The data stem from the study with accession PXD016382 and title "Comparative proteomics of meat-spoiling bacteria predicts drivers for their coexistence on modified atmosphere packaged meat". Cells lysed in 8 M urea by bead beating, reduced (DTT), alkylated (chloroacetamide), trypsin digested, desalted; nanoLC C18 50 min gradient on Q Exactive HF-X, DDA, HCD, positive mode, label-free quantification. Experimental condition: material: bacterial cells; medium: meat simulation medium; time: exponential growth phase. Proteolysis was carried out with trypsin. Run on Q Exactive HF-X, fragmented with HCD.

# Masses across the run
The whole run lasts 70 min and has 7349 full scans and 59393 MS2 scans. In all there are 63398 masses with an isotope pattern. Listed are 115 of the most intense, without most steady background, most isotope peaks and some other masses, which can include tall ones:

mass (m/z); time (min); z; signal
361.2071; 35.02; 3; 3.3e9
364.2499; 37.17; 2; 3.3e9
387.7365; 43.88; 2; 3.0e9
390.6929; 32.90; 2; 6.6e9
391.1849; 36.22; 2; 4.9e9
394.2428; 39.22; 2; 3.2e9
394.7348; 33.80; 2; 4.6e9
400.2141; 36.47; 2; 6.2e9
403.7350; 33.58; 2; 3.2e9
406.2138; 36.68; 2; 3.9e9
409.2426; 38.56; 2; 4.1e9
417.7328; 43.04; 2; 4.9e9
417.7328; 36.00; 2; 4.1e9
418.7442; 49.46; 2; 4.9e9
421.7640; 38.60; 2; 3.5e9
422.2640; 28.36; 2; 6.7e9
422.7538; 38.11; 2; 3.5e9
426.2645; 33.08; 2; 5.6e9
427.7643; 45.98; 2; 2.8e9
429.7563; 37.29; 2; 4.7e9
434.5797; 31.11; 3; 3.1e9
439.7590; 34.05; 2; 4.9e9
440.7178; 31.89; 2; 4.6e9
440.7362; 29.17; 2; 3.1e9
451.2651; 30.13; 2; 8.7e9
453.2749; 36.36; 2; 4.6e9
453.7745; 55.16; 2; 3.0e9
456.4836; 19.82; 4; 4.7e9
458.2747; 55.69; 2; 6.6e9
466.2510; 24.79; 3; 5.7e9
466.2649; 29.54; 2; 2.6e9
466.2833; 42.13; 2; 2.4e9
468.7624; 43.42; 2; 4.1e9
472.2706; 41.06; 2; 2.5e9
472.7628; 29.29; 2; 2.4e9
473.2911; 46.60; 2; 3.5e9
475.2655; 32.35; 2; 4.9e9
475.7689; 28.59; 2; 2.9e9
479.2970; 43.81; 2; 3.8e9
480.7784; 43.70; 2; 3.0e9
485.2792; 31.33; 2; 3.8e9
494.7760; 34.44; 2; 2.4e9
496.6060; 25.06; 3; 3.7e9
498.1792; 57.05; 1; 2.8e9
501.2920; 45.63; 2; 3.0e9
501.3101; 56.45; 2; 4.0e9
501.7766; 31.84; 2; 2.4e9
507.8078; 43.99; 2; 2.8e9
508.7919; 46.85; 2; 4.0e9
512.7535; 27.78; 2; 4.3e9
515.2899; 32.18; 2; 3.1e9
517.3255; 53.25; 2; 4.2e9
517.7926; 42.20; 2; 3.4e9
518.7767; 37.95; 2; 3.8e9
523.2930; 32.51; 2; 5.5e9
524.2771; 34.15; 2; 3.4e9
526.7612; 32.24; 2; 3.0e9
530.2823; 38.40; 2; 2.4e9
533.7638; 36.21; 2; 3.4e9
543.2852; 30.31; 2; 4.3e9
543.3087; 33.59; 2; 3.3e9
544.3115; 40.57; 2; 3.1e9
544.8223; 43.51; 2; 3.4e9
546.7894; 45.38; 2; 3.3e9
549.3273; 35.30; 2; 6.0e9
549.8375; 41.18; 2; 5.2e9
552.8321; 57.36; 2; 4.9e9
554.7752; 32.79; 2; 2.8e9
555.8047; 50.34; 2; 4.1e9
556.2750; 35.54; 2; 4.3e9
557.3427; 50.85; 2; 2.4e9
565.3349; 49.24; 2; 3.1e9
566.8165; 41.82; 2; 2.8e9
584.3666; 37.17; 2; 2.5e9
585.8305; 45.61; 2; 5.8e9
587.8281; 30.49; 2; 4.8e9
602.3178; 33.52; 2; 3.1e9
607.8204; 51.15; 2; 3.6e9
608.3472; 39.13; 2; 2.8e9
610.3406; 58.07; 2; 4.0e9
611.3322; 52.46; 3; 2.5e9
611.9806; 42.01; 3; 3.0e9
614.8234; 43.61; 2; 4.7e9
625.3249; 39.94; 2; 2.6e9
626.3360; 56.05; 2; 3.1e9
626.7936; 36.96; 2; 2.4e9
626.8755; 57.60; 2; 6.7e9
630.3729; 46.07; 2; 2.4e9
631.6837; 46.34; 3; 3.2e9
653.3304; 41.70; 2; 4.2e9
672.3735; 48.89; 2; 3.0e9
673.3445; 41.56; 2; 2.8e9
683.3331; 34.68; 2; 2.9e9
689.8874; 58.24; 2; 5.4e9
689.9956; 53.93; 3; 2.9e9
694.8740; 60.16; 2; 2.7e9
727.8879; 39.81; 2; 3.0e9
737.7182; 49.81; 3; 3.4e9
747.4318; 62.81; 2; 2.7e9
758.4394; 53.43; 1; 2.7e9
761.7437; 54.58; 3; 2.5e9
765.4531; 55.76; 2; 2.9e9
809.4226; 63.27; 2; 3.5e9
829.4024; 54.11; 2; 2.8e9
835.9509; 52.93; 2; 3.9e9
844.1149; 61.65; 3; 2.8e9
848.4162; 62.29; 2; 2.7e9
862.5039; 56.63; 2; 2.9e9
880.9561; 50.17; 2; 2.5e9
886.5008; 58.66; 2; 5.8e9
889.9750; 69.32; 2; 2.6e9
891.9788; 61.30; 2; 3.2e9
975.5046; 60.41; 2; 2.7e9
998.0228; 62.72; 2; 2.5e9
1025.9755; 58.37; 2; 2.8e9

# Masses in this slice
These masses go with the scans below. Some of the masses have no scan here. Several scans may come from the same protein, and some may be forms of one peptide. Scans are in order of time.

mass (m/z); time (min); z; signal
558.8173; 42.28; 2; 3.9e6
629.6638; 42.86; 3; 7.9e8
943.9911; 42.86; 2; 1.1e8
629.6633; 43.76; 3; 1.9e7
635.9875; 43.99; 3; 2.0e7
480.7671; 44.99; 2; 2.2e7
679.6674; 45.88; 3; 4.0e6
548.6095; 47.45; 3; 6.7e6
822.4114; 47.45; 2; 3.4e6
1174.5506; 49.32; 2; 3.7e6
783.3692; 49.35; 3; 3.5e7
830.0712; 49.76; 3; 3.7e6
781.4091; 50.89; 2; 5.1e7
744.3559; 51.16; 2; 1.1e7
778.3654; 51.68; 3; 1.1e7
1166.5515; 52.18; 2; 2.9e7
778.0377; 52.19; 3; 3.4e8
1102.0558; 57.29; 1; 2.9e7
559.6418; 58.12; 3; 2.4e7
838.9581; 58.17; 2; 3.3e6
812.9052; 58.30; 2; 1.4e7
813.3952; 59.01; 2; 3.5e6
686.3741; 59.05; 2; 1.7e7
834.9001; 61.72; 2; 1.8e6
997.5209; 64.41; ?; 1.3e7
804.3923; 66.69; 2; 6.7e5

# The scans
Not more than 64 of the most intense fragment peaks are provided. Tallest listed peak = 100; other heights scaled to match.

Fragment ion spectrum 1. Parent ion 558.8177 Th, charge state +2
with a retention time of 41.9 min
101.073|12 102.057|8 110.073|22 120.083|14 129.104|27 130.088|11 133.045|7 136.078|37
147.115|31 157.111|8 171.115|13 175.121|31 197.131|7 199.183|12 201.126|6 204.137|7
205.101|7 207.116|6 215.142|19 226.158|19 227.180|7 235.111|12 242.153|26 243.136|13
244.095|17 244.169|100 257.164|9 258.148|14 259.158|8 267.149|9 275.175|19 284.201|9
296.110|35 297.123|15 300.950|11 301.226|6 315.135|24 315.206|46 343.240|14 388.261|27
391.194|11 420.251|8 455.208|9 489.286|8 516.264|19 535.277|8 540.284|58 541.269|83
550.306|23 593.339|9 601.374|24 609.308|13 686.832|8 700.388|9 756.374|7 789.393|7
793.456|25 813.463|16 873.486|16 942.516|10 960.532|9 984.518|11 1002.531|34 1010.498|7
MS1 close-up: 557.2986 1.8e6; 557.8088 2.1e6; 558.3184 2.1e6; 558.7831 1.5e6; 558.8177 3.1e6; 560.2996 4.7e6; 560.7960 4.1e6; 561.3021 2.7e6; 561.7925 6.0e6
Marked peaks: 175.121 y1; 601.374 y5; 960.532 y8; 516.264 b4; 700.388 b6; 942.516 b8; 157.111 y1-H2O; 550.306 precursor-NH3^2; 102.057 imm E; 120.083 imm F
Call: RFPDAIIER
Confidence: 0.90
From: CatB-related O-acetyltransferase (C122C_0705, A0A9Q3XUL5)

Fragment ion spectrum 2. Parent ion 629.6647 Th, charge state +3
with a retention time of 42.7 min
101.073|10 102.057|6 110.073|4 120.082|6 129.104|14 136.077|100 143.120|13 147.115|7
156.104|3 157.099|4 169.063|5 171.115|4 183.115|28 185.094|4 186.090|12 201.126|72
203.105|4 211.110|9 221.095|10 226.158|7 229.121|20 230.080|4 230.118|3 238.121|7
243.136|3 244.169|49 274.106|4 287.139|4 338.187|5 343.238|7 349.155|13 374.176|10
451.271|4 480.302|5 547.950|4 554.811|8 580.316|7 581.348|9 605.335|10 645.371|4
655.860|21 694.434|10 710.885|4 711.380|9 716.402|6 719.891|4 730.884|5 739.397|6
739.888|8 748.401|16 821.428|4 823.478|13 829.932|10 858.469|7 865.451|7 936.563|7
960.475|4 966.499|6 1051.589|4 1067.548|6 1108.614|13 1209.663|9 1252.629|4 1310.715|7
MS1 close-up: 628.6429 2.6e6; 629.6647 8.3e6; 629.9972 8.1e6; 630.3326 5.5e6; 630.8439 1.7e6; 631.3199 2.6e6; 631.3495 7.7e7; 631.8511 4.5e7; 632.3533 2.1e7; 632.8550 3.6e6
Marked peaks: 147.115 y1; 244.169 y2; 343.238 y3; 480.302 y4; 581.348 y5; 694.434 y6; 823.478 y7; 936.563 y8; 1051.589 y9; 1108.614 y10; 554.811 y10^2; 1209.663 y11; 605.335 y11^2; 1310.715 y12; 655.860 y12^2; 719.891 y13^2; 748.401 y14^2; 829.932 y15^2; 229.121 b2; 129.104 y1-H2O; 226.158 y2-H2O; 710.885 y13-H2O^2; 711.380 y13-NH3^2; 739.397 y14-H2O^2; 739.888 y14-NH3^2; 211.110 b2-H2O; 374.176 b3-H2O; 102.057 a1; 201.126 a2; 185.094 internal TT-H2O; 186.090 internal GQ; 203.105 internal TT; 221.095 internal YG; 230.118 internal QT; 243.136 internal IE; 274.106 internal TGD; 287.139 internal GQT; 338.187 internal THV; 349.155 internal YGQ; 451.271 internal LTHV; 101.073 imm Q; 110.073 imm H; 136.077 imm Y
Call: EVYGQTTGDIELTHVPK
Confidence: 0.99
From: Glucose-inhibited division protein B (C122C_0772, A0A9Q3XT93)

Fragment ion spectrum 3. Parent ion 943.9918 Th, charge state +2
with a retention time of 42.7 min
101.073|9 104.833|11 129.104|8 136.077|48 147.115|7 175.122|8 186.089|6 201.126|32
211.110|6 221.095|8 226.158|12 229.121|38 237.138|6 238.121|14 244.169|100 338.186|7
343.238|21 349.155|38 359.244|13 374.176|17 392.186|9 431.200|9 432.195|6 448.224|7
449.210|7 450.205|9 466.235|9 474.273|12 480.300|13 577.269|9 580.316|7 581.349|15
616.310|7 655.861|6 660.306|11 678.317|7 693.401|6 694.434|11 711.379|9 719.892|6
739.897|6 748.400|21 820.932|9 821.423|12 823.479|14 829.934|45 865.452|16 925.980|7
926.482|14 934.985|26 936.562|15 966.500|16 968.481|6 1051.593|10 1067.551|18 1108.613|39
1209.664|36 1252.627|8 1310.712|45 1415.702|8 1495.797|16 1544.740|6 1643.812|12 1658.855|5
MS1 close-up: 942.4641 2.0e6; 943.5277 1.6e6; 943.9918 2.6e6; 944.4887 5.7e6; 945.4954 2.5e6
The same neutral mass as scan 2, at another charge and at about the same time. Shared peaks include scan 2's y9, y10, y11, y12, y12^2, y13^2, y14^2 and y15^2.
Marked peaks: 147.115 y1; 244.169 y2; 343.238 y3; 480.300 y4; 581.349 y5; 694.434 y6; 823.479 y7; 936.562 y8; 1051.593 y9; 1108.613 y10; 1209.664 y11; 1310.712 y12; 655.861 y12^2; 719.892 y13^2; 1495.797 y14; 748.400 y14^2; 1658.855 y15; 829.934 y15^2; 229.121 b2; 392.186 b3; 449.210 b4; 577.269 b5; 678.317 b6; 1544.740 b14; 1643.812 b15; 129.104 y1-H2O; 226.158 y2-H2O; 711.379 y13-NH3^2; 820.932 y15-H2O^2; 821.423 y15-NH3^2; 211.110 b2-H2O; 374.176 b3-H2O; 431.200 b4-H2O; 660.306 b6-H2O; 201.126 a2; 934.985 precursor-H2O^2; 186.089 internal GQ; 221.095 internal YG; 237.138 internal HV; 338.186 internal THV; 349.155 internal YGQ; 448.224 internal VYGQ; 450.205 internal YGQT; 101.073 imm Q; 136.077 imm Y
Call: EVYGQTTGDIELTHVPK
Confidence: 0.99
From: Glucose-inhibited division protein B (C122C_0772, A0A9Q3XT93)

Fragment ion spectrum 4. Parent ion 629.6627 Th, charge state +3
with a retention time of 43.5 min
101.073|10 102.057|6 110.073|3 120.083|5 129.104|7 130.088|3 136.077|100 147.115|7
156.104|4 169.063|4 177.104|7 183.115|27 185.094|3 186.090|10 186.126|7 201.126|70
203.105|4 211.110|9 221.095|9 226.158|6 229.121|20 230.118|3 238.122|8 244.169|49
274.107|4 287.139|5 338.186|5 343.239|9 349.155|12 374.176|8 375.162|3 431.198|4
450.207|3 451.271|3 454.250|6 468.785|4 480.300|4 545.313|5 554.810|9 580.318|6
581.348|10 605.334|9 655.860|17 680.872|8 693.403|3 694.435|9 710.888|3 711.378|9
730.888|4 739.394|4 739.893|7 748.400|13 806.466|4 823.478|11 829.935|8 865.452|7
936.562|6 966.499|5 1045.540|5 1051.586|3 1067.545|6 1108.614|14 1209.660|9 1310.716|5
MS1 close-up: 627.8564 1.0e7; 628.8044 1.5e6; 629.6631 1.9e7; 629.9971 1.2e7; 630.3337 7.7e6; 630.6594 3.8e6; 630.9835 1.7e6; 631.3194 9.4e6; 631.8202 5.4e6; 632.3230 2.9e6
Same neutral mass as scan 3, in a different charge state. Recurring here: that scan's y8, y9, y10, y11, y12, y12^2, y14^2 and y15^2.
Marked peaks: 147.115 y1; 244.169 y2; 343.239 y3; 480.300 y4; 581.348 y5; 694.435 y6; 823.478 y7; 936.562 y8; 468.785 y8^2; 1051.586 y9; 1108.614 y10; 554.810 y10^2; 1209.660 y11; 605.334 y11^2; 1310.716 y12; 655.860 y12^2; 748.400 y14^2; 829.935 y15^2; 229.121 b2; 129.104 y1-H2O; 130.088 y1-NH3; 226.158 y2-H2O; 710.888 y13-H2O^2; 711.378 y13-NH3^2; 739.394 y14-H2O^2; 739.893 y14-NH3^2; 211.110 b2-H2O; 374.176 b3-H2O; 431.198 b4-H2O; 102.057 a1; 201.126 a2; 185.094 internal TT-H2O; 186.090 internal GQ; 203.105 internal TT; 221.095 internal YG; 230.118 internal QT; 274.107 internal TGD; 287.139 internal GQT; 338.186 internal THV; 349.155 internal YGQ; 450.207 internal YGQT; 451.271 internal LTHV; 101.073 imm Q; 110.073 imm H; 136.077 imm Y
Call: EVYGQTTGDIELTHVPK
Confidence: 0.99
From: Glucose-inhibited division protein B (C122C_0772, A0A9Q3XT93)

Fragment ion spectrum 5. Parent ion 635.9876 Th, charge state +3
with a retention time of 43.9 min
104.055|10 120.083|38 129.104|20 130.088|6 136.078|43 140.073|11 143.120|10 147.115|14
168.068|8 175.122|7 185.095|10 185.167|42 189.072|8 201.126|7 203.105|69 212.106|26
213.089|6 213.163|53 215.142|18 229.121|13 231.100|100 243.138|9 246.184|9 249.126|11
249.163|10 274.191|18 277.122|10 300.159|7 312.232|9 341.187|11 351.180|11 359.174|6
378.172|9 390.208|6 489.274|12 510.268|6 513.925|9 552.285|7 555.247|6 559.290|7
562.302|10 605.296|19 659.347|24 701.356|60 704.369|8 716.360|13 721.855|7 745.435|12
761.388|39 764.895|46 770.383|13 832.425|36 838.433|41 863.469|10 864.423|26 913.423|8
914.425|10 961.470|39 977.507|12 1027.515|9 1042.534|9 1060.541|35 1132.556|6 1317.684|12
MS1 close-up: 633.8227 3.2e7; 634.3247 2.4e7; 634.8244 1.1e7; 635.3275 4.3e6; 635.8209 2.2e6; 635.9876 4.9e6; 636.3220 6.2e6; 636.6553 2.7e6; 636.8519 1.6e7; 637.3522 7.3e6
Marked peaks: 147.115 y1; 246.184 y2; 489.274 y4; 701.356 y6; 351.180 y6^2; 864.423 y7; 977.507 y8; 1317.684 y11; 659.347 y11^2; 764.895 y13^2; 510.268 y13^3; 838.433 y14^2; 559.290 y14^3; 231.100 b2; 378.172 b3; 1042.534 b9; 129.104 y1-H2O; 130.088 y1-NH3; 213.089 b2-H2O; 203.105 a2; 212.106 internal PN; 249.126 internal EF-CO; 277.122 internal EF; 341.187 internal PDK; 359.174 internal FPN; 552.285 internal PNPDK; 555.247 internal PDENV; 120.083 imm F; 136.078 imm Y
Call: TEFPNPDKIYPDENVK
Confidence: 0.99
From: CatB-related O-acetyltransferase (C122C_0705, A0A9Q3XUL5)
Likely interfering peptide: VLVEAGVSEDVR [z=2] - 175.122 y1; 213.163 b2; 274.191 y2; 312.232 b3; 605.296 y5; 704.369 y6; 761.388 y7; 832.425 y8; 961.470 y9; 1060.541 y10

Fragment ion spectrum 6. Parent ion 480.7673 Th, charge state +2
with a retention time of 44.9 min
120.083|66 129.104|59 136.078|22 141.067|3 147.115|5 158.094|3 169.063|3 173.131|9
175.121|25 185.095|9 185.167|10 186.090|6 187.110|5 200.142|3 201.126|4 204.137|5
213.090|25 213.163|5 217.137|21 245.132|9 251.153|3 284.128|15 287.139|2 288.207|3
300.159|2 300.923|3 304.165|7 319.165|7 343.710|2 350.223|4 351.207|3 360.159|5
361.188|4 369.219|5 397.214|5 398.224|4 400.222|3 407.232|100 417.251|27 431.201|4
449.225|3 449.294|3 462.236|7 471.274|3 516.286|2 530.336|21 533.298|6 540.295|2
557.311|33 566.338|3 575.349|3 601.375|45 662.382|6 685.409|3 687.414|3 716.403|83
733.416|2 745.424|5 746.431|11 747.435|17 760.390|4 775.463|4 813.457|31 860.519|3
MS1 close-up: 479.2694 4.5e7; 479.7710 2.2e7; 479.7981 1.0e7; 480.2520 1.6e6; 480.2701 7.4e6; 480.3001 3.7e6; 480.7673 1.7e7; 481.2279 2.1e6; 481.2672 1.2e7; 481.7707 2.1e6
Relative to scan 1, this peptide measures about 156.10 Da lighter. The peaks in common include that scan's y1 and y5. Moved by the same mass: that scan's b4 to 360.159 (b3 here).
Marked peaks: 175.121 y1; 304.165 y2; 417.251 y3; 530.336 y4; 601.375 y5; 716.403 y6; 813.457 y7; 407.232 y7^2; 245.132 b2; 360.159 b3; 431.201 b4; 158.094 y1-NH3; 287.139 y2-NH3; 400.222 y3-NH3; 398.224 y7-H2O^2; 217.137 a2; 185.095 internal PD-CO; 213.090 internal PD; 284.128 internal PDA; 300.159 internal DAI; 397.214 internal PDAI; 120.083 imm F
Call: FPDAIIER
Confidence: 0.99
From: CatB-related O-acetyltransferase (C122C_0705, A0A9Q3XUL5)

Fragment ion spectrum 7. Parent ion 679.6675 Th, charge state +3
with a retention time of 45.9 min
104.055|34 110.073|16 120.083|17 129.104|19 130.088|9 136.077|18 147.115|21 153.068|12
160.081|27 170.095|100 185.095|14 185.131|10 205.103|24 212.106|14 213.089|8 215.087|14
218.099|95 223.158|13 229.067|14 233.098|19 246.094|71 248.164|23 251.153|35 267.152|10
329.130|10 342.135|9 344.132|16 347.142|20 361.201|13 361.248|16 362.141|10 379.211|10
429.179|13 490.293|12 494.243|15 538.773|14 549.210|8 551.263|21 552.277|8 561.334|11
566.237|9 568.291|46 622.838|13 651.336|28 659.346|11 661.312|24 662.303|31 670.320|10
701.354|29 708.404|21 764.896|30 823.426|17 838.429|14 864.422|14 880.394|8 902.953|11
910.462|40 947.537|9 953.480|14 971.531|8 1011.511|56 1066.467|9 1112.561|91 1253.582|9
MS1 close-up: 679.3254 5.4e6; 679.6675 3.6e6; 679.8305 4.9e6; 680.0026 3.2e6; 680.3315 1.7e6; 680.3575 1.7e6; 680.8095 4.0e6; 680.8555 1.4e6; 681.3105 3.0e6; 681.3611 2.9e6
Relative to scan 5, this peptide measures about 131.04 Da heavier. The peaks in common include scan 5's y1, y6, y7, y11^2, y13^2 and y14^2. Moved by the same mass: scan 5's b2 to 362.141 (b3 here).
Marked peaks: 147.115 y1; 701.354 y6; 864.422 y7; 659.346 y11^2; 764.896 y13^2; 838.429 y14^2; 902.953 y15^2; 953.480 y16^2; 233.098 b2; 362.141 b3; 129.104 y1-H2O; 130.088 y1-NH3; 215.087 b2-H2O; 344.132 b3-H2O; 205.103 a2; 342.135 internal PDE; 104.055 imm M; 120.083 imm F; 136.077 imm Y
Call: MTEFPNPDKIYPDENVK
Confidence: 0.99
From: CatB-related O-acetyltransferase (C122C_0705, A0A9Q3XUL5)
Likely interfering peptide: NMTTSDFAEITK [z=2] - 246.094 b2; 248.164 y2; 347.142 b3; 361.248 y3; 490.293 y4; 561.334 y5; 708.404 y6; 823.426 y7; 910.462 y8; 1011.511 y9; 1112.561 y10

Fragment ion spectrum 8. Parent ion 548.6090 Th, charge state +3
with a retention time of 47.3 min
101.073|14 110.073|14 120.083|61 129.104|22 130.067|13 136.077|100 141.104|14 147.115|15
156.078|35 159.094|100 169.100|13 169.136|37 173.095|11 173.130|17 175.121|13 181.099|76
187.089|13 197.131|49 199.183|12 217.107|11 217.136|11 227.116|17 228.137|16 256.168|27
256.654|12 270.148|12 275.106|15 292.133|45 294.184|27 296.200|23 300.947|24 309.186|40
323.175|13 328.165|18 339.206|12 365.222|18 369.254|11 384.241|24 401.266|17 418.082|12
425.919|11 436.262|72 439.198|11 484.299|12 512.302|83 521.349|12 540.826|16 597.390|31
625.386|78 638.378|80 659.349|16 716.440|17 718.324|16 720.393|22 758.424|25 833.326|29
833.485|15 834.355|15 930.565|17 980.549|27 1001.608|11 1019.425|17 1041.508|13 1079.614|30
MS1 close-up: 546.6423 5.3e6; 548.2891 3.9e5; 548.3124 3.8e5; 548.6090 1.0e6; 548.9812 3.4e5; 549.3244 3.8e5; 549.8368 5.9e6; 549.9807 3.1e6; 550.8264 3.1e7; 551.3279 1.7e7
Marked peaks: 156.078 y1; 227.116 y2; 328.165 y3; 718.324 y6; 1019.425 y8; 384.241 b3; 512.302 b4; 256.654 b4^2; 625.386 b5; 1041.508 b8; 439.198 y4-NH3; 597.390 a5; 101.073 imm Q; 110.073 imm H; 120.083 imm F; 159.094 imm W
Call: RVQQLWDDFQTAH
Confidence: 0.99
From: Glucose-inhibited division protein B (C122C_0772, A0A9Q3XT93)

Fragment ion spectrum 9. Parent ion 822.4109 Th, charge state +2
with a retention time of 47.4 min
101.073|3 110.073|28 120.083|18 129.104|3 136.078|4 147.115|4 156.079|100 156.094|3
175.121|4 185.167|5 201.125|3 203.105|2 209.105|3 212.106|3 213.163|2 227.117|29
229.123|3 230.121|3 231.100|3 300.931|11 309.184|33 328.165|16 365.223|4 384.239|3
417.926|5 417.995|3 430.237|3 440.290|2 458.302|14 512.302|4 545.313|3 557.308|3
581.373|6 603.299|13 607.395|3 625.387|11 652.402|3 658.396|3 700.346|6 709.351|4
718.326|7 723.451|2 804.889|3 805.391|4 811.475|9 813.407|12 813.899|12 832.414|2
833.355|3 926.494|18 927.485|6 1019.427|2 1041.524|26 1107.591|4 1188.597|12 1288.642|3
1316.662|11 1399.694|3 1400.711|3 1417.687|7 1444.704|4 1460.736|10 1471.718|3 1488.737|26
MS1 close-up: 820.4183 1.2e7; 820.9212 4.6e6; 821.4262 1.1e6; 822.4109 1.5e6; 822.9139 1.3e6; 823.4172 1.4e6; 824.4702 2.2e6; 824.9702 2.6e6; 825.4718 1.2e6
The same neutral mass as scan 8, at another charge and at about the same time. The peaks in common include scan 8's b4, b5, b8, y1, y2, y3, y6 and y8.
Marked peaks: 156.079 y1; 227.117 y2; 328.165 y3; 603.299 y5; 718.326 y6; 833.355 y7; 1019.427 y8; 384.239 b3; 512.302 b4; 625.387 b5; 811.475 b6; 926.494 b7; 1041.524 b8; 1188.597 b9; 1316.662 b10; 1417.687 b11; 709.351 b11^2; 1488.737 b12; 209.105 y2-H2O; 1399.694 b11-H2O; 700.346 b11-H2O^2; 1471.718 b12-NH3; 813.407 precursor-H2O^2; 813.899 precursor-NH3^2; 101.073 imm Q; 110.073 imm H; 120.083 imm F
Call: RVQQLWDDFQTAH
Confidence: 0.99
From: Glucose-inhibited division protein B (C122C_0772, A0A9Q3XT93)

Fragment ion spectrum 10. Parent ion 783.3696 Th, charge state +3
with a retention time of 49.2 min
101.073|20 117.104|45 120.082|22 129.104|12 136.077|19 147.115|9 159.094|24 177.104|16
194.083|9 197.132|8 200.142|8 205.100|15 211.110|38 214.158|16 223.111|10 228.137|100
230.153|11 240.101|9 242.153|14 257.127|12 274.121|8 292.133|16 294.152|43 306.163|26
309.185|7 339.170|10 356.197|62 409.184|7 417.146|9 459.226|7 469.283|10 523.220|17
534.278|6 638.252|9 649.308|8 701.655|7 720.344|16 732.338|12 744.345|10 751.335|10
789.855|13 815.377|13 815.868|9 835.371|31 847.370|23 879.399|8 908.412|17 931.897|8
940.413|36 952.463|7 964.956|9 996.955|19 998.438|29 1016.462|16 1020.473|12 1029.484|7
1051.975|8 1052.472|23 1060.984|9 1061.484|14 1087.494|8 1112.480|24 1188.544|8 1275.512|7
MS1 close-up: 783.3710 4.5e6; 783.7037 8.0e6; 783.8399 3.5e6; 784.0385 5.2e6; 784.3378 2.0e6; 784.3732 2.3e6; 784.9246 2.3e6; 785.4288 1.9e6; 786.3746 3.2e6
Marked peaks: 147.115 y1; 294.152 y2; 409.184 y3; 523.220 y4; 638.252 y5; 751.335 y6; 879.399 y7; 1016.462 y8; 1087.494 y9; 1188.544 y10; 732.338 y12^2; 789.855 y13^2; 847.370 y14^2; 940.413 y15^2; 996.955 y16^2; 1060.984 y17^2; 228.137 b2; 356.197 b3; 469.283 b4; 129.104 y1-H2O; 230.153 y2-CH4SO; 459.226 y4-CH4SO; 952.463 y8-CH4SO; 908.412 y15-CH4SO^2; 931.897 y15-NH3^2; 964.956 y16-CH4SO^2; 1051.975 y17-H2O^2; 1052.472 y17-NH3^2; 211.110 b2-NH3; 339.170 b3-NH3; 200.142 a2; 214.158 internal QL-CO; 242.153 internal QL; 257.127 internal QQ; 417.146 internal WDD; 101.073 imm Q; 120.082 imm F; 159.094 imm W; 1061.484 y17^2 13C
Call: VQQLWDDFQTAHQLDNDM[+15.9949]K
Confidence: 0.99
From: Glucose-inhibited division protein B (C122C_0772, A0A9Q3XT93)

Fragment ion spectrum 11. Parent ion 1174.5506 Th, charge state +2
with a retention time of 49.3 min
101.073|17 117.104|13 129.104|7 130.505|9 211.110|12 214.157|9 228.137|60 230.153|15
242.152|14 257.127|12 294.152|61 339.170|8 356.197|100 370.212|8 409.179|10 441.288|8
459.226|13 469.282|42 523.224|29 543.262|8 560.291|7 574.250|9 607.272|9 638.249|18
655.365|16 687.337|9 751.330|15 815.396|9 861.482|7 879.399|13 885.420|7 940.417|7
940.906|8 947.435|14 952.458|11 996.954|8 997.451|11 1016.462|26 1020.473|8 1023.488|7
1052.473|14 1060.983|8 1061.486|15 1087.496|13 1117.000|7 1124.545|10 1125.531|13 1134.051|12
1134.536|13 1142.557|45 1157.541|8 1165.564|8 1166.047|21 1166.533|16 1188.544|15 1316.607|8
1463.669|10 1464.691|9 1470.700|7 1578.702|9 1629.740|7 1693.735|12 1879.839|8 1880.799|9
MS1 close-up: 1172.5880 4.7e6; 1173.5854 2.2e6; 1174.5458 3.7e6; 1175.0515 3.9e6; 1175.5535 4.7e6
Same neutral mass as scan 10, at another charge and at about the same time. The peaks in common include scan 10's y6, y7, y8, y9, y10, y15^2, y16^2 and y17^2.
Marked peaks: 294.152 y2; 409.179 y3; 523.224 y4; 638.249 y5; 751.330 y6; 879.399 y7; 1016.462 y8; 1087.496 y9; 1188.544 y10; 1316.607 y11; 1463.669 y12; 1578.702 y13; 1693.735 y14; 940.417 y15^2; 996.954 y16^2; 1060.983 y17^2; 228.137 b2; 356.197 b3; 469.282 b4; 655.365 b5; 885.420 b7; 129.104 y1-H2O; 230.153 y2-CH4SO; 459.226 y4-CH4SO; 574.250 y5-CH4SO; 687.337 y6-CH4SO; 815.396 y7-CH4SO; 952.458 y8-CH4SO; 1124.545 y10-CH4SO; 1629.740 y14-CH4SO; 1052.473 y17-NH3^2; 211.110 b2-NH3; 339.170 b3-NH3; 441.288 a4; 214.157 internal QL-CO; 242.152 internal QL; 257.127 internal QQ; 370.212 internal QQL; 543.262 internal QLWD; 101.073 imm Q; 997.451 y16^2 13C; 1061.486 y17^2 13C
Call: VQQLWDDFQTAHQLDNDM[+15.9949]K
Confidence: 0.99
From: Glucose-inhibited division protein B (C122C_0772, A0A9Q3XT93)

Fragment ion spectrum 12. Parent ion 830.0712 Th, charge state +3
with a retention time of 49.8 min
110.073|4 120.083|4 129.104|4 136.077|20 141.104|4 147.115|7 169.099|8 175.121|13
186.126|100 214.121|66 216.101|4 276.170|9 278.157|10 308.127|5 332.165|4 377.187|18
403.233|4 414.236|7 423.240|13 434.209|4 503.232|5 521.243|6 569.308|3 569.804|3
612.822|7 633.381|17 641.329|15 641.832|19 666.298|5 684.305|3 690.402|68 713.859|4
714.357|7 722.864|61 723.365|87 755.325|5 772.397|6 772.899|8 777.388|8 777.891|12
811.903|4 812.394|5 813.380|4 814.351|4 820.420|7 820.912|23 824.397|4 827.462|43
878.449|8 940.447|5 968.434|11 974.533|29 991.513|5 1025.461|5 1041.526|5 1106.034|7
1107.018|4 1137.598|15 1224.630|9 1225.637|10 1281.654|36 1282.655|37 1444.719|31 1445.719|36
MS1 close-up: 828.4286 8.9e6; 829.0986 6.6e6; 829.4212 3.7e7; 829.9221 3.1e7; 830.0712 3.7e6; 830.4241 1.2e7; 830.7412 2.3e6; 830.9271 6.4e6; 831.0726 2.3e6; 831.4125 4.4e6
Marked peaks: 147.115 y1; 278.157 y2; 1041.526 b8; 1106.034 b18^2; 129.104 y1-H2O; 824.397 precursor-NH3^3; 110.073 imm H; 120.083 imm F
Call: RVQQLWDDFQTAHQLDNDMK
Confidence: 0.60
Close rivals: none of these - 0.40
From: Glucose-inhibited division protein B (C122C_0772, A0A9Q3XT93), if the peptide is right

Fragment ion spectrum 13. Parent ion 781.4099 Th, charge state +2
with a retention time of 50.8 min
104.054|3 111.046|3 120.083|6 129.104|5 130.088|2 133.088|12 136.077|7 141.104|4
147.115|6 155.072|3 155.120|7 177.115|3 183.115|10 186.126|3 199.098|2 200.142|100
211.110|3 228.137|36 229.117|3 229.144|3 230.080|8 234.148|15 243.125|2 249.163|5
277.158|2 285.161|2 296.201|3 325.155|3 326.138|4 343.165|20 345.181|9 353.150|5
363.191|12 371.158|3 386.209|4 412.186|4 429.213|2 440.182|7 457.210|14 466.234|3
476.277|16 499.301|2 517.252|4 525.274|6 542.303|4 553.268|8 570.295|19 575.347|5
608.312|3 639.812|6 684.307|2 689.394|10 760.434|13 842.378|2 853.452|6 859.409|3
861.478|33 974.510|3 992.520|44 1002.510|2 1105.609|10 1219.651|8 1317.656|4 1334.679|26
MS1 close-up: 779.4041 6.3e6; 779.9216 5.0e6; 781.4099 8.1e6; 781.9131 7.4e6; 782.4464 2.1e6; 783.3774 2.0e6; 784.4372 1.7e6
Marked peaks: 147.115 y1; 234.148 y2; 363.191 y3; 476.277 y4; 575.347 y5; 689.394 y6; 760.434 y7; 861.478 y8; 992.520 y9; 1105.609 y10; 1219.651 y11; 1334.679 y12; 228.137 b2; 343.165 b3; 457.210 b4; 570.295 b5; 129.104 y1-H2O; 130.088 y1-NH3; 345.181 y3-H2O; 974.510 y9-H2O; 1317.656 y12-NH3; 211.110 b2-NH3; 325.155 b3-H2O; 326.138 b3-NH3; 440.182 b4-NH3; 553.268 b5-NH3; 684.307 b6-NH3; 200.142 a2; 429.213 a4; 542.303 a5; 230.080 internal DN; 285.161 internal ANV; 386.209 internal TANV; 104.054 imm M
Call: NIDNLMTANVIESK
Confidence: 0.99
From: CatB-related O-acetyltransferase (C122C_0705, A0A9Q3XUL5)

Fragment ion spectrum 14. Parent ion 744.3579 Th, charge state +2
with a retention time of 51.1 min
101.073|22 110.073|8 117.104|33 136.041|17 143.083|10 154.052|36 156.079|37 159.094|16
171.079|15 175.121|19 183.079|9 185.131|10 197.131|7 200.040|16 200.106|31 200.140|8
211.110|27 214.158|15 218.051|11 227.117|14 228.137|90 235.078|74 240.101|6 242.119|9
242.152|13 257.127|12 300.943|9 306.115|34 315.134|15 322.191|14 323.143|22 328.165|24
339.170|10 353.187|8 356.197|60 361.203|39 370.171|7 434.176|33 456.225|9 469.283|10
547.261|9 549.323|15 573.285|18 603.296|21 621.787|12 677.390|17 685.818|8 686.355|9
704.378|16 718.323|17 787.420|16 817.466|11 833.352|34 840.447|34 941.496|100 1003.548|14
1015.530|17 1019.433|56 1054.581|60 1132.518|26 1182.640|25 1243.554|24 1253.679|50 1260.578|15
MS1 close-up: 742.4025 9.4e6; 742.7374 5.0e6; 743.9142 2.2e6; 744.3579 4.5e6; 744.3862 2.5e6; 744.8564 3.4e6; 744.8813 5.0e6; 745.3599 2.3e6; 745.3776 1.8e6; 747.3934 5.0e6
Against scan 8, the neutral mass is about 156.10 Da lighter. Recurring here: that scan's y1, y2, y3, y6 and y8. Moved by the same mass: scan 8's b3 to 228.137 (b2 here), b4 to 356.197 (b3 here), b5 to 469.283 (b4 here).
Marked peaks: 156.079 y1; 227.117 y2; 328.165 y3; 456.225 y4; 603.296 y5; 718.323 y6; 833.352 y7; 1019.433 y8; 1132.518 y9; 1260.578 y10; 228.137 b2; 356.197 b3; 469.283 b4; 1243.554 y10-NH3; 621.787 y10-H2O^2; 685.818 y11-H2O^2; 211.110 b2-NH3; 339.170 b3-NH3; 200.140 a2; 101.073 imm Q; 110.073 imm H; 159.094 imm W
Call: VQQLWDDFQTAH
Confidence: 0.99
From: Glucose-inhibited division protein B (C122C_0772, A0A9Q3XT93)

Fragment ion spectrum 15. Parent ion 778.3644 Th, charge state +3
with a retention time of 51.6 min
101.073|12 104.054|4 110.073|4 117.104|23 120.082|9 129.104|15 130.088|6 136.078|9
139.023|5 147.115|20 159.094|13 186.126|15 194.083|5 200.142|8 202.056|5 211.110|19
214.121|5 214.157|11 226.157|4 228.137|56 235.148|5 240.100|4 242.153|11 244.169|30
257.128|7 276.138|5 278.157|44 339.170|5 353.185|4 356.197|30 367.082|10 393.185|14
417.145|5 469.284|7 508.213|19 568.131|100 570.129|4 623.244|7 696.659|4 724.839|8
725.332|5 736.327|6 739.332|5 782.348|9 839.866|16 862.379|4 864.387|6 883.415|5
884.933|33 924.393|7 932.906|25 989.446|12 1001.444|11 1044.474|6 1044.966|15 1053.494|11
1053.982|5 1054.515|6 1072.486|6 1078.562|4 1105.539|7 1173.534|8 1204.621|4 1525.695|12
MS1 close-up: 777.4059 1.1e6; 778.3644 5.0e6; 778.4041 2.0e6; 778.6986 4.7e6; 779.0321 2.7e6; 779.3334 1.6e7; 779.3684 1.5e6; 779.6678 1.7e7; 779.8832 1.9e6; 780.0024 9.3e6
Compared with scan 11, the neutral mass is about 15.02 Da lighter. Recurring here: scan 11's b2, b3 and b4. Moved by the same mass: that scan's y4 to 508.213, y5 to 623.244, y6 to 736.327, y7 to 864.387, y8 to 1001.444.
Marked peaks: 147.115 y1; 278.157 y2; 393.185 y3; 508.213 y4; 623.244 y5; 736.327 y6; 864.387 y7; 1001.444 y8; 1072.486 y9; 1173.534 y10; 724.839 y12^2; 782.348 y13^2; 839.866 y14^2; 932.906 y15^2; 989.446 y16^2; 228.137 b2; 356.197 b3; 469.284 b4; 129.104 y1-H2O; 130.088 y1-NH3; 924.393 y15-NH3^2; 1044.474 y17-H2O^2; 1044.966 y17-NH3^2; 211.110 b2-NH3; 339.170 b3-NH3; 200.142 a2; 214.157 internal QL-CO; 242.153 internal QL; 257.128 internal QQ; 276.138 internal FQ; 417.145 internal WDD; 101.073 imm Q; 104.054 imm M; 110.073 imm H; 120.082 imm F; 159.094 imm W
Call: VQQLWDDFQTAHQLDN[+0.9840]DMK
Confidence: 0.99
From: Glucose-inhibited division protein B (C122C_0772, A0A9Q3XT93)

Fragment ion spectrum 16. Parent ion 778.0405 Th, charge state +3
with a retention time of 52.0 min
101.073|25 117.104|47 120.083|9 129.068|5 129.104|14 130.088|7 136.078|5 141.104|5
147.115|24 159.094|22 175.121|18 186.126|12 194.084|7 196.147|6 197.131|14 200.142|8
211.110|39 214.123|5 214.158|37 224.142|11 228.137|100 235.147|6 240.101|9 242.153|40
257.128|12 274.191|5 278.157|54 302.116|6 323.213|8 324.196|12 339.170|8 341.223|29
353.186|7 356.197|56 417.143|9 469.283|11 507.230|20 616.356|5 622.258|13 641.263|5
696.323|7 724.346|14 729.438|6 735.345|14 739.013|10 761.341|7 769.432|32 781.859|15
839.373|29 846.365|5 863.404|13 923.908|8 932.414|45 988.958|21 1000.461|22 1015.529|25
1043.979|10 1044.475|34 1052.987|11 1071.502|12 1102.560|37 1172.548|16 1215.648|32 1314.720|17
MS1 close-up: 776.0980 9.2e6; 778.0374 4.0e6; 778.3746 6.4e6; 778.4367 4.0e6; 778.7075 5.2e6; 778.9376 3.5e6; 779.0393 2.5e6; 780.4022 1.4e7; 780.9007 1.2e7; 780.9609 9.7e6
Against scan 15, the neutral mass is about 0.97 Da lighter. Shared peaks include that scan's b2, b3, b4, y1 and y2. Shifted by that mass: scan 15's y4 to 507.230, y5 to 622.258, y6 to 735.345, y7 to 863.404, y8 to 1000.461.
Marked peaks: 147.115 y1; 278.157 y2; 507.230 y4; 622.258 y5; 735.345 y6; 863.404 y7; 1000.461 y8; 1071.502 y9; 1172.548 y10; 724.346 y12^2; 781.859 y13^2; 839.373 y14^2; 932.414 y15^2; 988.958 y16^2; 1052.987 y17^2; 228.137 b2; 356.197 b3; 469.283 b4; 129.104 y1-H2O; 130.088 y1-NH3; 923.908 y15-NH3^2; 1043.979 y17-H2O^2; 1044.475 y17-NH3^2; 211.110 b2-NH3; 339.170 b3-NH3; 200.142 a2; 257.128 internal QQ; 302.116 internal WD; 417.143 internal WDD; 101.073 imm Q; 120.083 imm F; 159.094 imm W
Call: VQQLWDDFQTAHQLDNDMK
Confidence: 0.99
From: Glucose-inhibited division protein B (C122C_0772, A0A9Q3XT93)
Likely interfering peptide: QLVLSGNDIENVVR [z=2] - 175.121 y1; 242.153 b2; 274.191 y2; 341.223 b3; 729.438 y6; 1015.529 y9; 1102.560 y10; 1215.648 y11; 1314.720 y12

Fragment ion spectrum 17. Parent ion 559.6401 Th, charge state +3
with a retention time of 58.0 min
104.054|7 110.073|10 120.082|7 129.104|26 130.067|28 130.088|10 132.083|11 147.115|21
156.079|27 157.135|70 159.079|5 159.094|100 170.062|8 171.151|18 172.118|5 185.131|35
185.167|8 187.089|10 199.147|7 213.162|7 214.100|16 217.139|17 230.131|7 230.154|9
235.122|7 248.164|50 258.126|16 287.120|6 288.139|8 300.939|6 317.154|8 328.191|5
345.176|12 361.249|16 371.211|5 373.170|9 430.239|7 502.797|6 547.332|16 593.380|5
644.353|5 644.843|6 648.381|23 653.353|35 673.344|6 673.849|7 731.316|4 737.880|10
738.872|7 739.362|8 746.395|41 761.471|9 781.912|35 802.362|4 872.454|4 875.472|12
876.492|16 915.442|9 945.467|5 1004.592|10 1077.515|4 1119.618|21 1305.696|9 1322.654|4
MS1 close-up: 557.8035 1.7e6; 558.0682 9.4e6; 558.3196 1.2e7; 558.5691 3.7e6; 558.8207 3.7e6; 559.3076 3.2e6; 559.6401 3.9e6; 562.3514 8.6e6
Marked peaks: 147.115 y1; 248.164 y2; 361.249 y3; 547.332 y4; 648.381 y5; 761.471 y6; 876.492 y7; 1004.592 y8; 502.797 y8^2; 1119.618 y9; 1305.696 y10; 653.353 y10^2; 746.395 y11^2; 781.912 y12^2; 185.131 b2; 371.211 b3; 915.442 b7; 129.104 y1-H2O; 130.088 y1-NH3; 230.154 y2-H2O; 430.239 y7-NH3^2; 644.353 y10-H2O^2; 644.843 y10-NH3^2; 737.880 y11-NH3^2; 157.135 a2; 230.131 internal AW-CO; 258.126 internal AW; 288.139 internal TW; 345.176 internal WW-CO; 373.170 internal WW; 159.094 imm W
Call: LAWWDKDITWITK via the M+1 peak
Confidence: 0.99
From: CatB-related O-acetyltransferase (C122C_0705, A0A9Q3XUL5)

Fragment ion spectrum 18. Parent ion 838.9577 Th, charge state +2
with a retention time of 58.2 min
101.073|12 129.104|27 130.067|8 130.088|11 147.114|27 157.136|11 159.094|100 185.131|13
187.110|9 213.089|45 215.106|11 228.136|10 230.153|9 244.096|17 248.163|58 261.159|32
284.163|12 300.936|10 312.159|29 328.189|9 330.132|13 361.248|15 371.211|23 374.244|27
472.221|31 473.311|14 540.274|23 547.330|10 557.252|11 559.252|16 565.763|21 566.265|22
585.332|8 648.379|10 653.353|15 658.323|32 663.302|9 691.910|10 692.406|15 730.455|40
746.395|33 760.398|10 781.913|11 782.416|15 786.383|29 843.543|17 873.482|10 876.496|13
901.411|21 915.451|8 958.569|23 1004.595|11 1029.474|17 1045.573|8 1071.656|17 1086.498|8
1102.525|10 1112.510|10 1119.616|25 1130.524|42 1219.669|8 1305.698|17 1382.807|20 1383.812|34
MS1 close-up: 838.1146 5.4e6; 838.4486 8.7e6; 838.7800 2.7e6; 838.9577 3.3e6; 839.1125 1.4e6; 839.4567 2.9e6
Marked peaks: 147.114 y1; 248.163 y2; 361.248 y3; 547.330 y4; 648.379 y5; 876.496 y7; 1004.595 y8; 1119.616 y9; 1305.698 y10; 653.353 y10^2; 746.395 y11^2; 781.913 y12^2; 185.131 b2; 371.211 b3; 915.451 b7; 129.104 y1-H2O; 130.088 y1-NH3; 230.153 y2-H2O; 157.136 a2; 159.094 imm W; 782.416 y12^2 13C
Call: LAWWDKDITWITK via the M+1 peak
Confidence: 0.99
From: CatB-related O-acetyltransferase (C122C_0705, A0A9Q3XUL5)

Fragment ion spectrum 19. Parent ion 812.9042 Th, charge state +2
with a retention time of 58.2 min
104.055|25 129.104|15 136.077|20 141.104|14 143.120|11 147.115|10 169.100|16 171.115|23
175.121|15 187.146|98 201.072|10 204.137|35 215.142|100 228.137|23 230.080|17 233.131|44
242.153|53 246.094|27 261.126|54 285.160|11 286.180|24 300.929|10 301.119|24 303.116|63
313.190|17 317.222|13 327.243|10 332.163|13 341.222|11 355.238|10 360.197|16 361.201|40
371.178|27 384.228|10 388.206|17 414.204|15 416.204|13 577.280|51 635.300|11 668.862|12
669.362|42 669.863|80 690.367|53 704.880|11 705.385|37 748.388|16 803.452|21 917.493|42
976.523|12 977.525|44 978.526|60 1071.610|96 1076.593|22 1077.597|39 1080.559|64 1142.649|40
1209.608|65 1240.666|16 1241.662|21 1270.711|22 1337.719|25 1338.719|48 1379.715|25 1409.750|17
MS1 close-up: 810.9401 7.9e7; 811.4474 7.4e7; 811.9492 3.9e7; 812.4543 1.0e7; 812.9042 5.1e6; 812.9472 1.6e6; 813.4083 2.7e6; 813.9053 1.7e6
Marked peaks: 175.121 y1; 361.201 y2; 577.280 y4; 690.367 y5; 803.452 y6; 917.493 y7; 1080.559 y8; 1209.608 y9; 1379.715 y11; 246.094 b2; 303.116 b3; 416.204 b4; 388.206 a4; 285.160 internal NGL; 341.222 internal NII; 414.204 internal NGLE; 104.055 imm M; 136.077 imm Y
Call: MNGLEYNIISEWR
Confidence: 0.99
From: Glucose-inhibited division protein B (C122C_0772, A0A9Q3XT93)

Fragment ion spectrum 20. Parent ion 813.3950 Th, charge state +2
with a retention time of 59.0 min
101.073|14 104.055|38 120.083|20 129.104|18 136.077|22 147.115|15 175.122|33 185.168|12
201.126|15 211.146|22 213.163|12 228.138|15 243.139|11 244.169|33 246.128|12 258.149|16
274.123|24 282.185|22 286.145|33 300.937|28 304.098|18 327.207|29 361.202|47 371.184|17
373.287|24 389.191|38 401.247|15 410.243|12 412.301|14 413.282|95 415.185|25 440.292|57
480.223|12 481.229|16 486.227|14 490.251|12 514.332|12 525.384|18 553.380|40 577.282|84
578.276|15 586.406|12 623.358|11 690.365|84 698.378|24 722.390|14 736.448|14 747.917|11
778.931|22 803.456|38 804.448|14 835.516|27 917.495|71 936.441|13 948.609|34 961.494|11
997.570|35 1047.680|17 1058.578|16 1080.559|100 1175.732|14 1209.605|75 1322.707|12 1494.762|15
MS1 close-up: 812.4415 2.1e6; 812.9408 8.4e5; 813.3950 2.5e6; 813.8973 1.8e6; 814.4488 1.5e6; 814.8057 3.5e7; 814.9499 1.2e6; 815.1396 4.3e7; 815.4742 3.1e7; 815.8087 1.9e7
Compared with scan 19, the neutral mass is about 0.98 Da heavier. The peaks in common include that scan's y1, y2, y4, y5, y6, y7, y8 and y9. Shifted by that mass: that scan's b3 to 304.098.
Marked peaks: 175.122 y1; 361.202 y2; 490.251 y3; 577.282 y4; 690.365 y5; 803.456 y6; 917.495 y7; 1080.559 y8; 1209.605 y9; 304.098 b3; 286.145 internal N[+0.9840]GL; 415.185 internal N[+0.9840]GLE; 104.055 imm M; 136.077 imm Y
Call: MN[+0.9840]GLEYNIISEWR
Confidence: 0.98
From: Glucose-inhibited division protein B (C122C_0772, A0A9Q3XT93)

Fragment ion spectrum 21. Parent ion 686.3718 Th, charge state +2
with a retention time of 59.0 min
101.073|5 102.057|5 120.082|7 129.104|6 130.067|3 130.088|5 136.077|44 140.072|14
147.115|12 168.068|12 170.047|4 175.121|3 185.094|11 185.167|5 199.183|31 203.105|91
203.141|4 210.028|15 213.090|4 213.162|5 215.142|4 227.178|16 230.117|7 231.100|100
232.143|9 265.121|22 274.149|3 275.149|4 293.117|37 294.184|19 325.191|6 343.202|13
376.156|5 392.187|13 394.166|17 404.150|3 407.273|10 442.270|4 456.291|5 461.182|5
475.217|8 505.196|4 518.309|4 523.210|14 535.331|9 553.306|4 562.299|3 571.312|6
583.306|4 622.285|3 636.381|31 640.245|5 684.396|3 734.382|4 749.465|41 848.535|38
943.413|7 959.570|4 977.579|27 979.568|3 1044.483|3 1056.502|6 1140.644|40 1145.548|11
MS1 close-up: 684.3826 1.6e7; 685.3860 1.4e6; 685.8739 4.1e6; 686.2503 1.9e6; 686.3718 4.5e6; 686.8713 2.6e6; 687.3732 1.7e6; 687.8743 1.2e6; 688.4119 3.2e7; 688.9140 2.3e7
Marked peaks: 147.115 y1; 294.184 y2; 407.273 y3; 535.331 y4; 636.381 y5; 749.465 y6; 848.535 y7; 977.579 y8; 1140.644 y9; 231.100 b2; 394.166 b3; 523.210 b4; 622.285 b5; 129.104 y1-H2O; 130.088 y1-NH3; 518.309 y4-NH3; 959.570 y8-H2O; 213.090 b2-H2O; 376.156 b3-H2O; 505.196 b4-H2O; 203.105 a2; 185.167 internal VL-CO; 213.162 internal VL; 215.142 internal LT; 230.117 internal TQ; 265.121 internal EY-CO; 293.117 internal EY; 325.191 internal LTQ-H2O; 343.202 internal LTQ; 392.187 internal YEV; 442.270 internal VLTQ; 101.073 imm Q; 102.057 imm E; 120.082 imm F; 136.077 imm Y
Call: TEYEVLTQIFK via the M+1 peak
Confidence: 0.90
From: Transport ATP-binding protein CydC (C122C_1952, A0ABM9V2T8)

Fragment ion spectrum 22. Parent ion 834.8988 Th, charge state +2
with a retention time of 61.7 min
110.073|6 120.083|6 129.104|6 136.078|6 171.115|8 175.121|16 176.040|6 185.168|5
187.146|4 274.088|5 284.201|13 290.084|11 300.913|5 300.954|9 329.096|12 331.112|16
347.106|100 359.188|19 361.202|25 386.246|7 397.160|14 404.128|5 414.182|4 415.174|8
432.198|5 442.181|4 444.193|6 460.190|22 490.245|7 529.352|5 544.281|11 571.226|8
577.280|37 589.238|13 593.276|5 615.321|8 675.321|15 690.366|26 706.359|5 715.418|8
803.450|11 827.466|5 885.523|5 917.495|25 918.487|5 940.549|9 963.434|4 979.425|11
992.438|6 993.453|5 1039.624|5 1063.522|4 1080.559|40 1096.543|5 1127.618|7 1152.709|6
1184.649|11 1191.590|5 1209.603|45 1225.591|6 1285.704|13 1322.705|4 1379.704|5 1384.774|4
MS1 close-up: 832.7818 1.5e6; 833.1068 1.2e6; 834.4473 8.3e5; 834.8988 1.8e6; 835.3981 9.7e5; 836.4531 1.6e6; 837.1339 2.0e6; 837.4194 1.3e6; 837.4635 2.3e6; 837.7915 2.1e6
Against scan 19, the neutral mass is about 43.99 Da heavier. Recurring here: scan 19's y2, y4, y5, y6, y7, y8, y9 and y11. Moved by the same mass: that scan's b2 to 290.084, b3 to 347.106, b4 to 460.190.
Marked peaks: 175.121 y1; 361.202 y2; 490.245 y3; 577.280 y4; 690.366 y5; 803.450 y6; 917.495 y7; 1080.559 y8; 1209.603 y9; 1379.704 y11; 176.040 b1; 290.084 b2; 347.106 b3; 460.190 b4; 589.238 b5; 979.425 b8; 1191.590 y9-H2O; 329.096 b3-H2O; 442.181 b4-H2O; 571.226 b5-H2O; 432.198 a4; 171.115 internal GL; 136.078 imm Y
Call: [+27.9949]-M[+15.9949]NGLEYNIISEWR
Confidence: 0.90
From: Glucose-inhibited division protein B (C122C_0772, A0A9Q3XT93)

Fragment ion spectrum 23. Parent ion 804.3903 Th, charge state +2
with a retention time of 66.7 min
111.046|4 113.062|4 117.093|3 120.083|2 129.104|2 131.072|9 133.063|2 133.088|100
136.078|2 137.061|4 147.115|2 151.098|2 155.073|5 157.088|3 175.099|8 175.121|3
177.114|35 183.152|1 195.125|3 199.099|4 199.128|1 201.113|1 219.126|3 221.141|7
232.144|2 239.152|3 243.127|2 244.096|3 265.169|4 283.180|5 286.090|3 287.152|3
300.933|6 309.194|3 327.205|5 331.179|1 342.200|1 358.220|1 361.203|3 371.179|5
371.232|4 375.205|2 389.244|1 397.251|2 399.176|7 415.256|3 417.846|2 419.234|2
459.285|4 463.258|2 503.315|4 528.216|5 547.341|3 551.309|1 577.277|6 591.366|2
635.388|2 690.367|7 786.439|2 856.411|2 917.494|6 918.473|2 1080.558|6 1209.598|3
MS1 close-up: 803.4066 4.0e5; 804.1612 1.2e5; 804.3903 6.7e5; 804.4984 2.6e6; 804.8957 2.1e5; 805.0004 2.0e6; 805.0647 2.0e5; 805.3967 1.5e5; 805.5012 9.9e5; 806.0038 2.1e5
Compared with scan 19, this peptide measures about 17.03 Da lighter. Recurring here: scan 19's y1, y2, y4, y5, y7, y8 and y9. Moved by the same mass: that scan's b3 to 286.090, b4 to 399.176.
Marked peaks: 175.121 y1; 361.203 y2; 577.277 y4; 690.367 y5; 917.494 y7; 1080.558 y8; 1209.598 y9; 286.090 b3; 399.176 b4; 528.216 b5; 371.179 a4; 136.078 imm Y
Call: MN[-17.0265]GLEYNIISEWR
Confidence: 0.70
Close rivals: none of these - 0.30
From: Glucose-inhibited division protein B (C122C_0772, A0A9Q3XT93), if the peptide is right

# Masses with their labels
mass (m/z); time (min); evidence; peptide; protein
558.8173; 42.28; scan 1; RFPDAIIER; CatB-related O-acetyltransferase (A0A9Q3XUL5)
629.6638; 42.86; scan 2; EVYGQTTGDIELTHVPK; Glucose-inhibited division protein B (A0A9Q3XT93)
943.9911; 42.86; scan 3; EVYGQTTGDIELTHVPK; Glucose-inhibited division protein B (A0A9Q3XT93)
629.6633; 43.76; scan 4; EVYGQTTGDIELTHVPK; Glucose-inhibited division protein B (A0A9Q3XT93)
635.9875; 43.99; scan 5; TEFPNPDKIYPDENVK; CatB-related O-acetyltransferase (A0A9Q3XUL5)
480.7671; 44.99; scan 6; FPDAIIER; CatB-related O-acetyltransferase (A0A9Q3XUL5)
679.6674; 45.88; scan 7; MTEFPNPDKIYPDENVK; CatB-related O-acetyltransferase (A0A9Q3XUL5)
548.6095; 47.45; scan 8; RVQQLWDDFQTAH; Glucose-inhibited division protein B (A0A9Q3XT93)
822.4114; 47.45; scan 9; RVQQLWDDFQTAH; Glucose-inhibited division protein B (A0A9Q3XT93)
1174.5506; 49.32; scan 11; VQQLWDDFQTAHQLDNDM[+15.9949]K; Glucose-inhibited division protein B (A0A9Q3XT93)
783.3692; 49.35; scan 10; VQQLWDDFQTAHQLDNDM[+15.9949]K; Glucose-inhibited division protein B (A0A9Q3XT93)
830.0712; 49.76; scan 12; RVQQLWDDFQTAHQLDNDMK (uncertain); Glucose-inhibited division protein B (A0A9Q3XT93), if the peptide is right
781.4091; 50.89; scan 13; NIDNLMTANVIESK; CatB-related O-acetyltransferase (A0A9Q3XUL5)
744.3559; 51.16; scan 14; VQQLWDDFQTAH; Glucose-inhibited division protein B (A0A9Q3XT93)
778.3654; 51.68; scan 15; VQQLWDDFQTAHQLDN[+0.9840]DMK; Glucose-inhibited division protein B (A0A9Q3XT93)
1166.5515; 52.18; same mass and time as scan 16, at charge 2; VQQLWDDFQTAHQLDNDMK; Glucose-inhibited division protein B (A0A9Q3XT93)
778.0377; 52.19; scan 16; VQQLWDDFQTAHQLDNDMK; Glucose-inhibited division protein B (A0A9Q3XT93)
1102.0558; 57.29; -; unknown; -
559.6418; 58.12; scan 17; LAWWDKDITWITK via the M+1 peak; CatB-related O-acetyltransferase (A0A9Q3XUL5)
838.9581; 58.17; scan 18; LAWWDKDITWITK via the M+1 peak; CatB-related O-acetyltransferase (A0A9Q3XUL5)
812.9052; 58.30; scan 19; MNGLEYNIISEWR; Glucose-inhibited division protein B (A0A9Q3XT93)
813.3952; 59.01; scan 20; MN[+0.9840]GLEYNIISEWR; Glucose-inhibited division protein B (A0A9Q3XT93)
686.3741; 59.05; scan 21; TEYEVLTQIFK via the M+1 peak; Transport ATP-binding protein CydC (A0ABM9V2T8)
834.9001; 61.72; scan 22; [+27.9949]-M[+15.9949]NGLEYNIISEWR; Glucose-inhibited division protein B (A0A9Q3XT93)
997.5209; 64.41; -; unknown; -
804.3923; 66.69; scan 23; MN[-17.0265]GLEYNIISEWR (uncertain); Glucose-inhibited division protein B (A0A9Q3XT93), if the peptide is right

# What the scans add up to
- Scans 1, 5, 6, 7, 13, 17 and 18: 6 peptides of CatB-related O-acetyltransferase (C122C_0705, A0A9Q3XUL5). These scans cover residues 1-17, 169-177 and 181-207 of its 212 residues.
- Scans 2, 3, 4, 8, 9, 10, 11, 14, 15, 16, 19, 20 and 22: 5 peptides of Glucose-inhibited division protein B (C122C_0772, A0A9Q3XT93). These scans cover residues 1-13 and 15-51 of its 69 residues. Scans 12 and 23 may belong here too.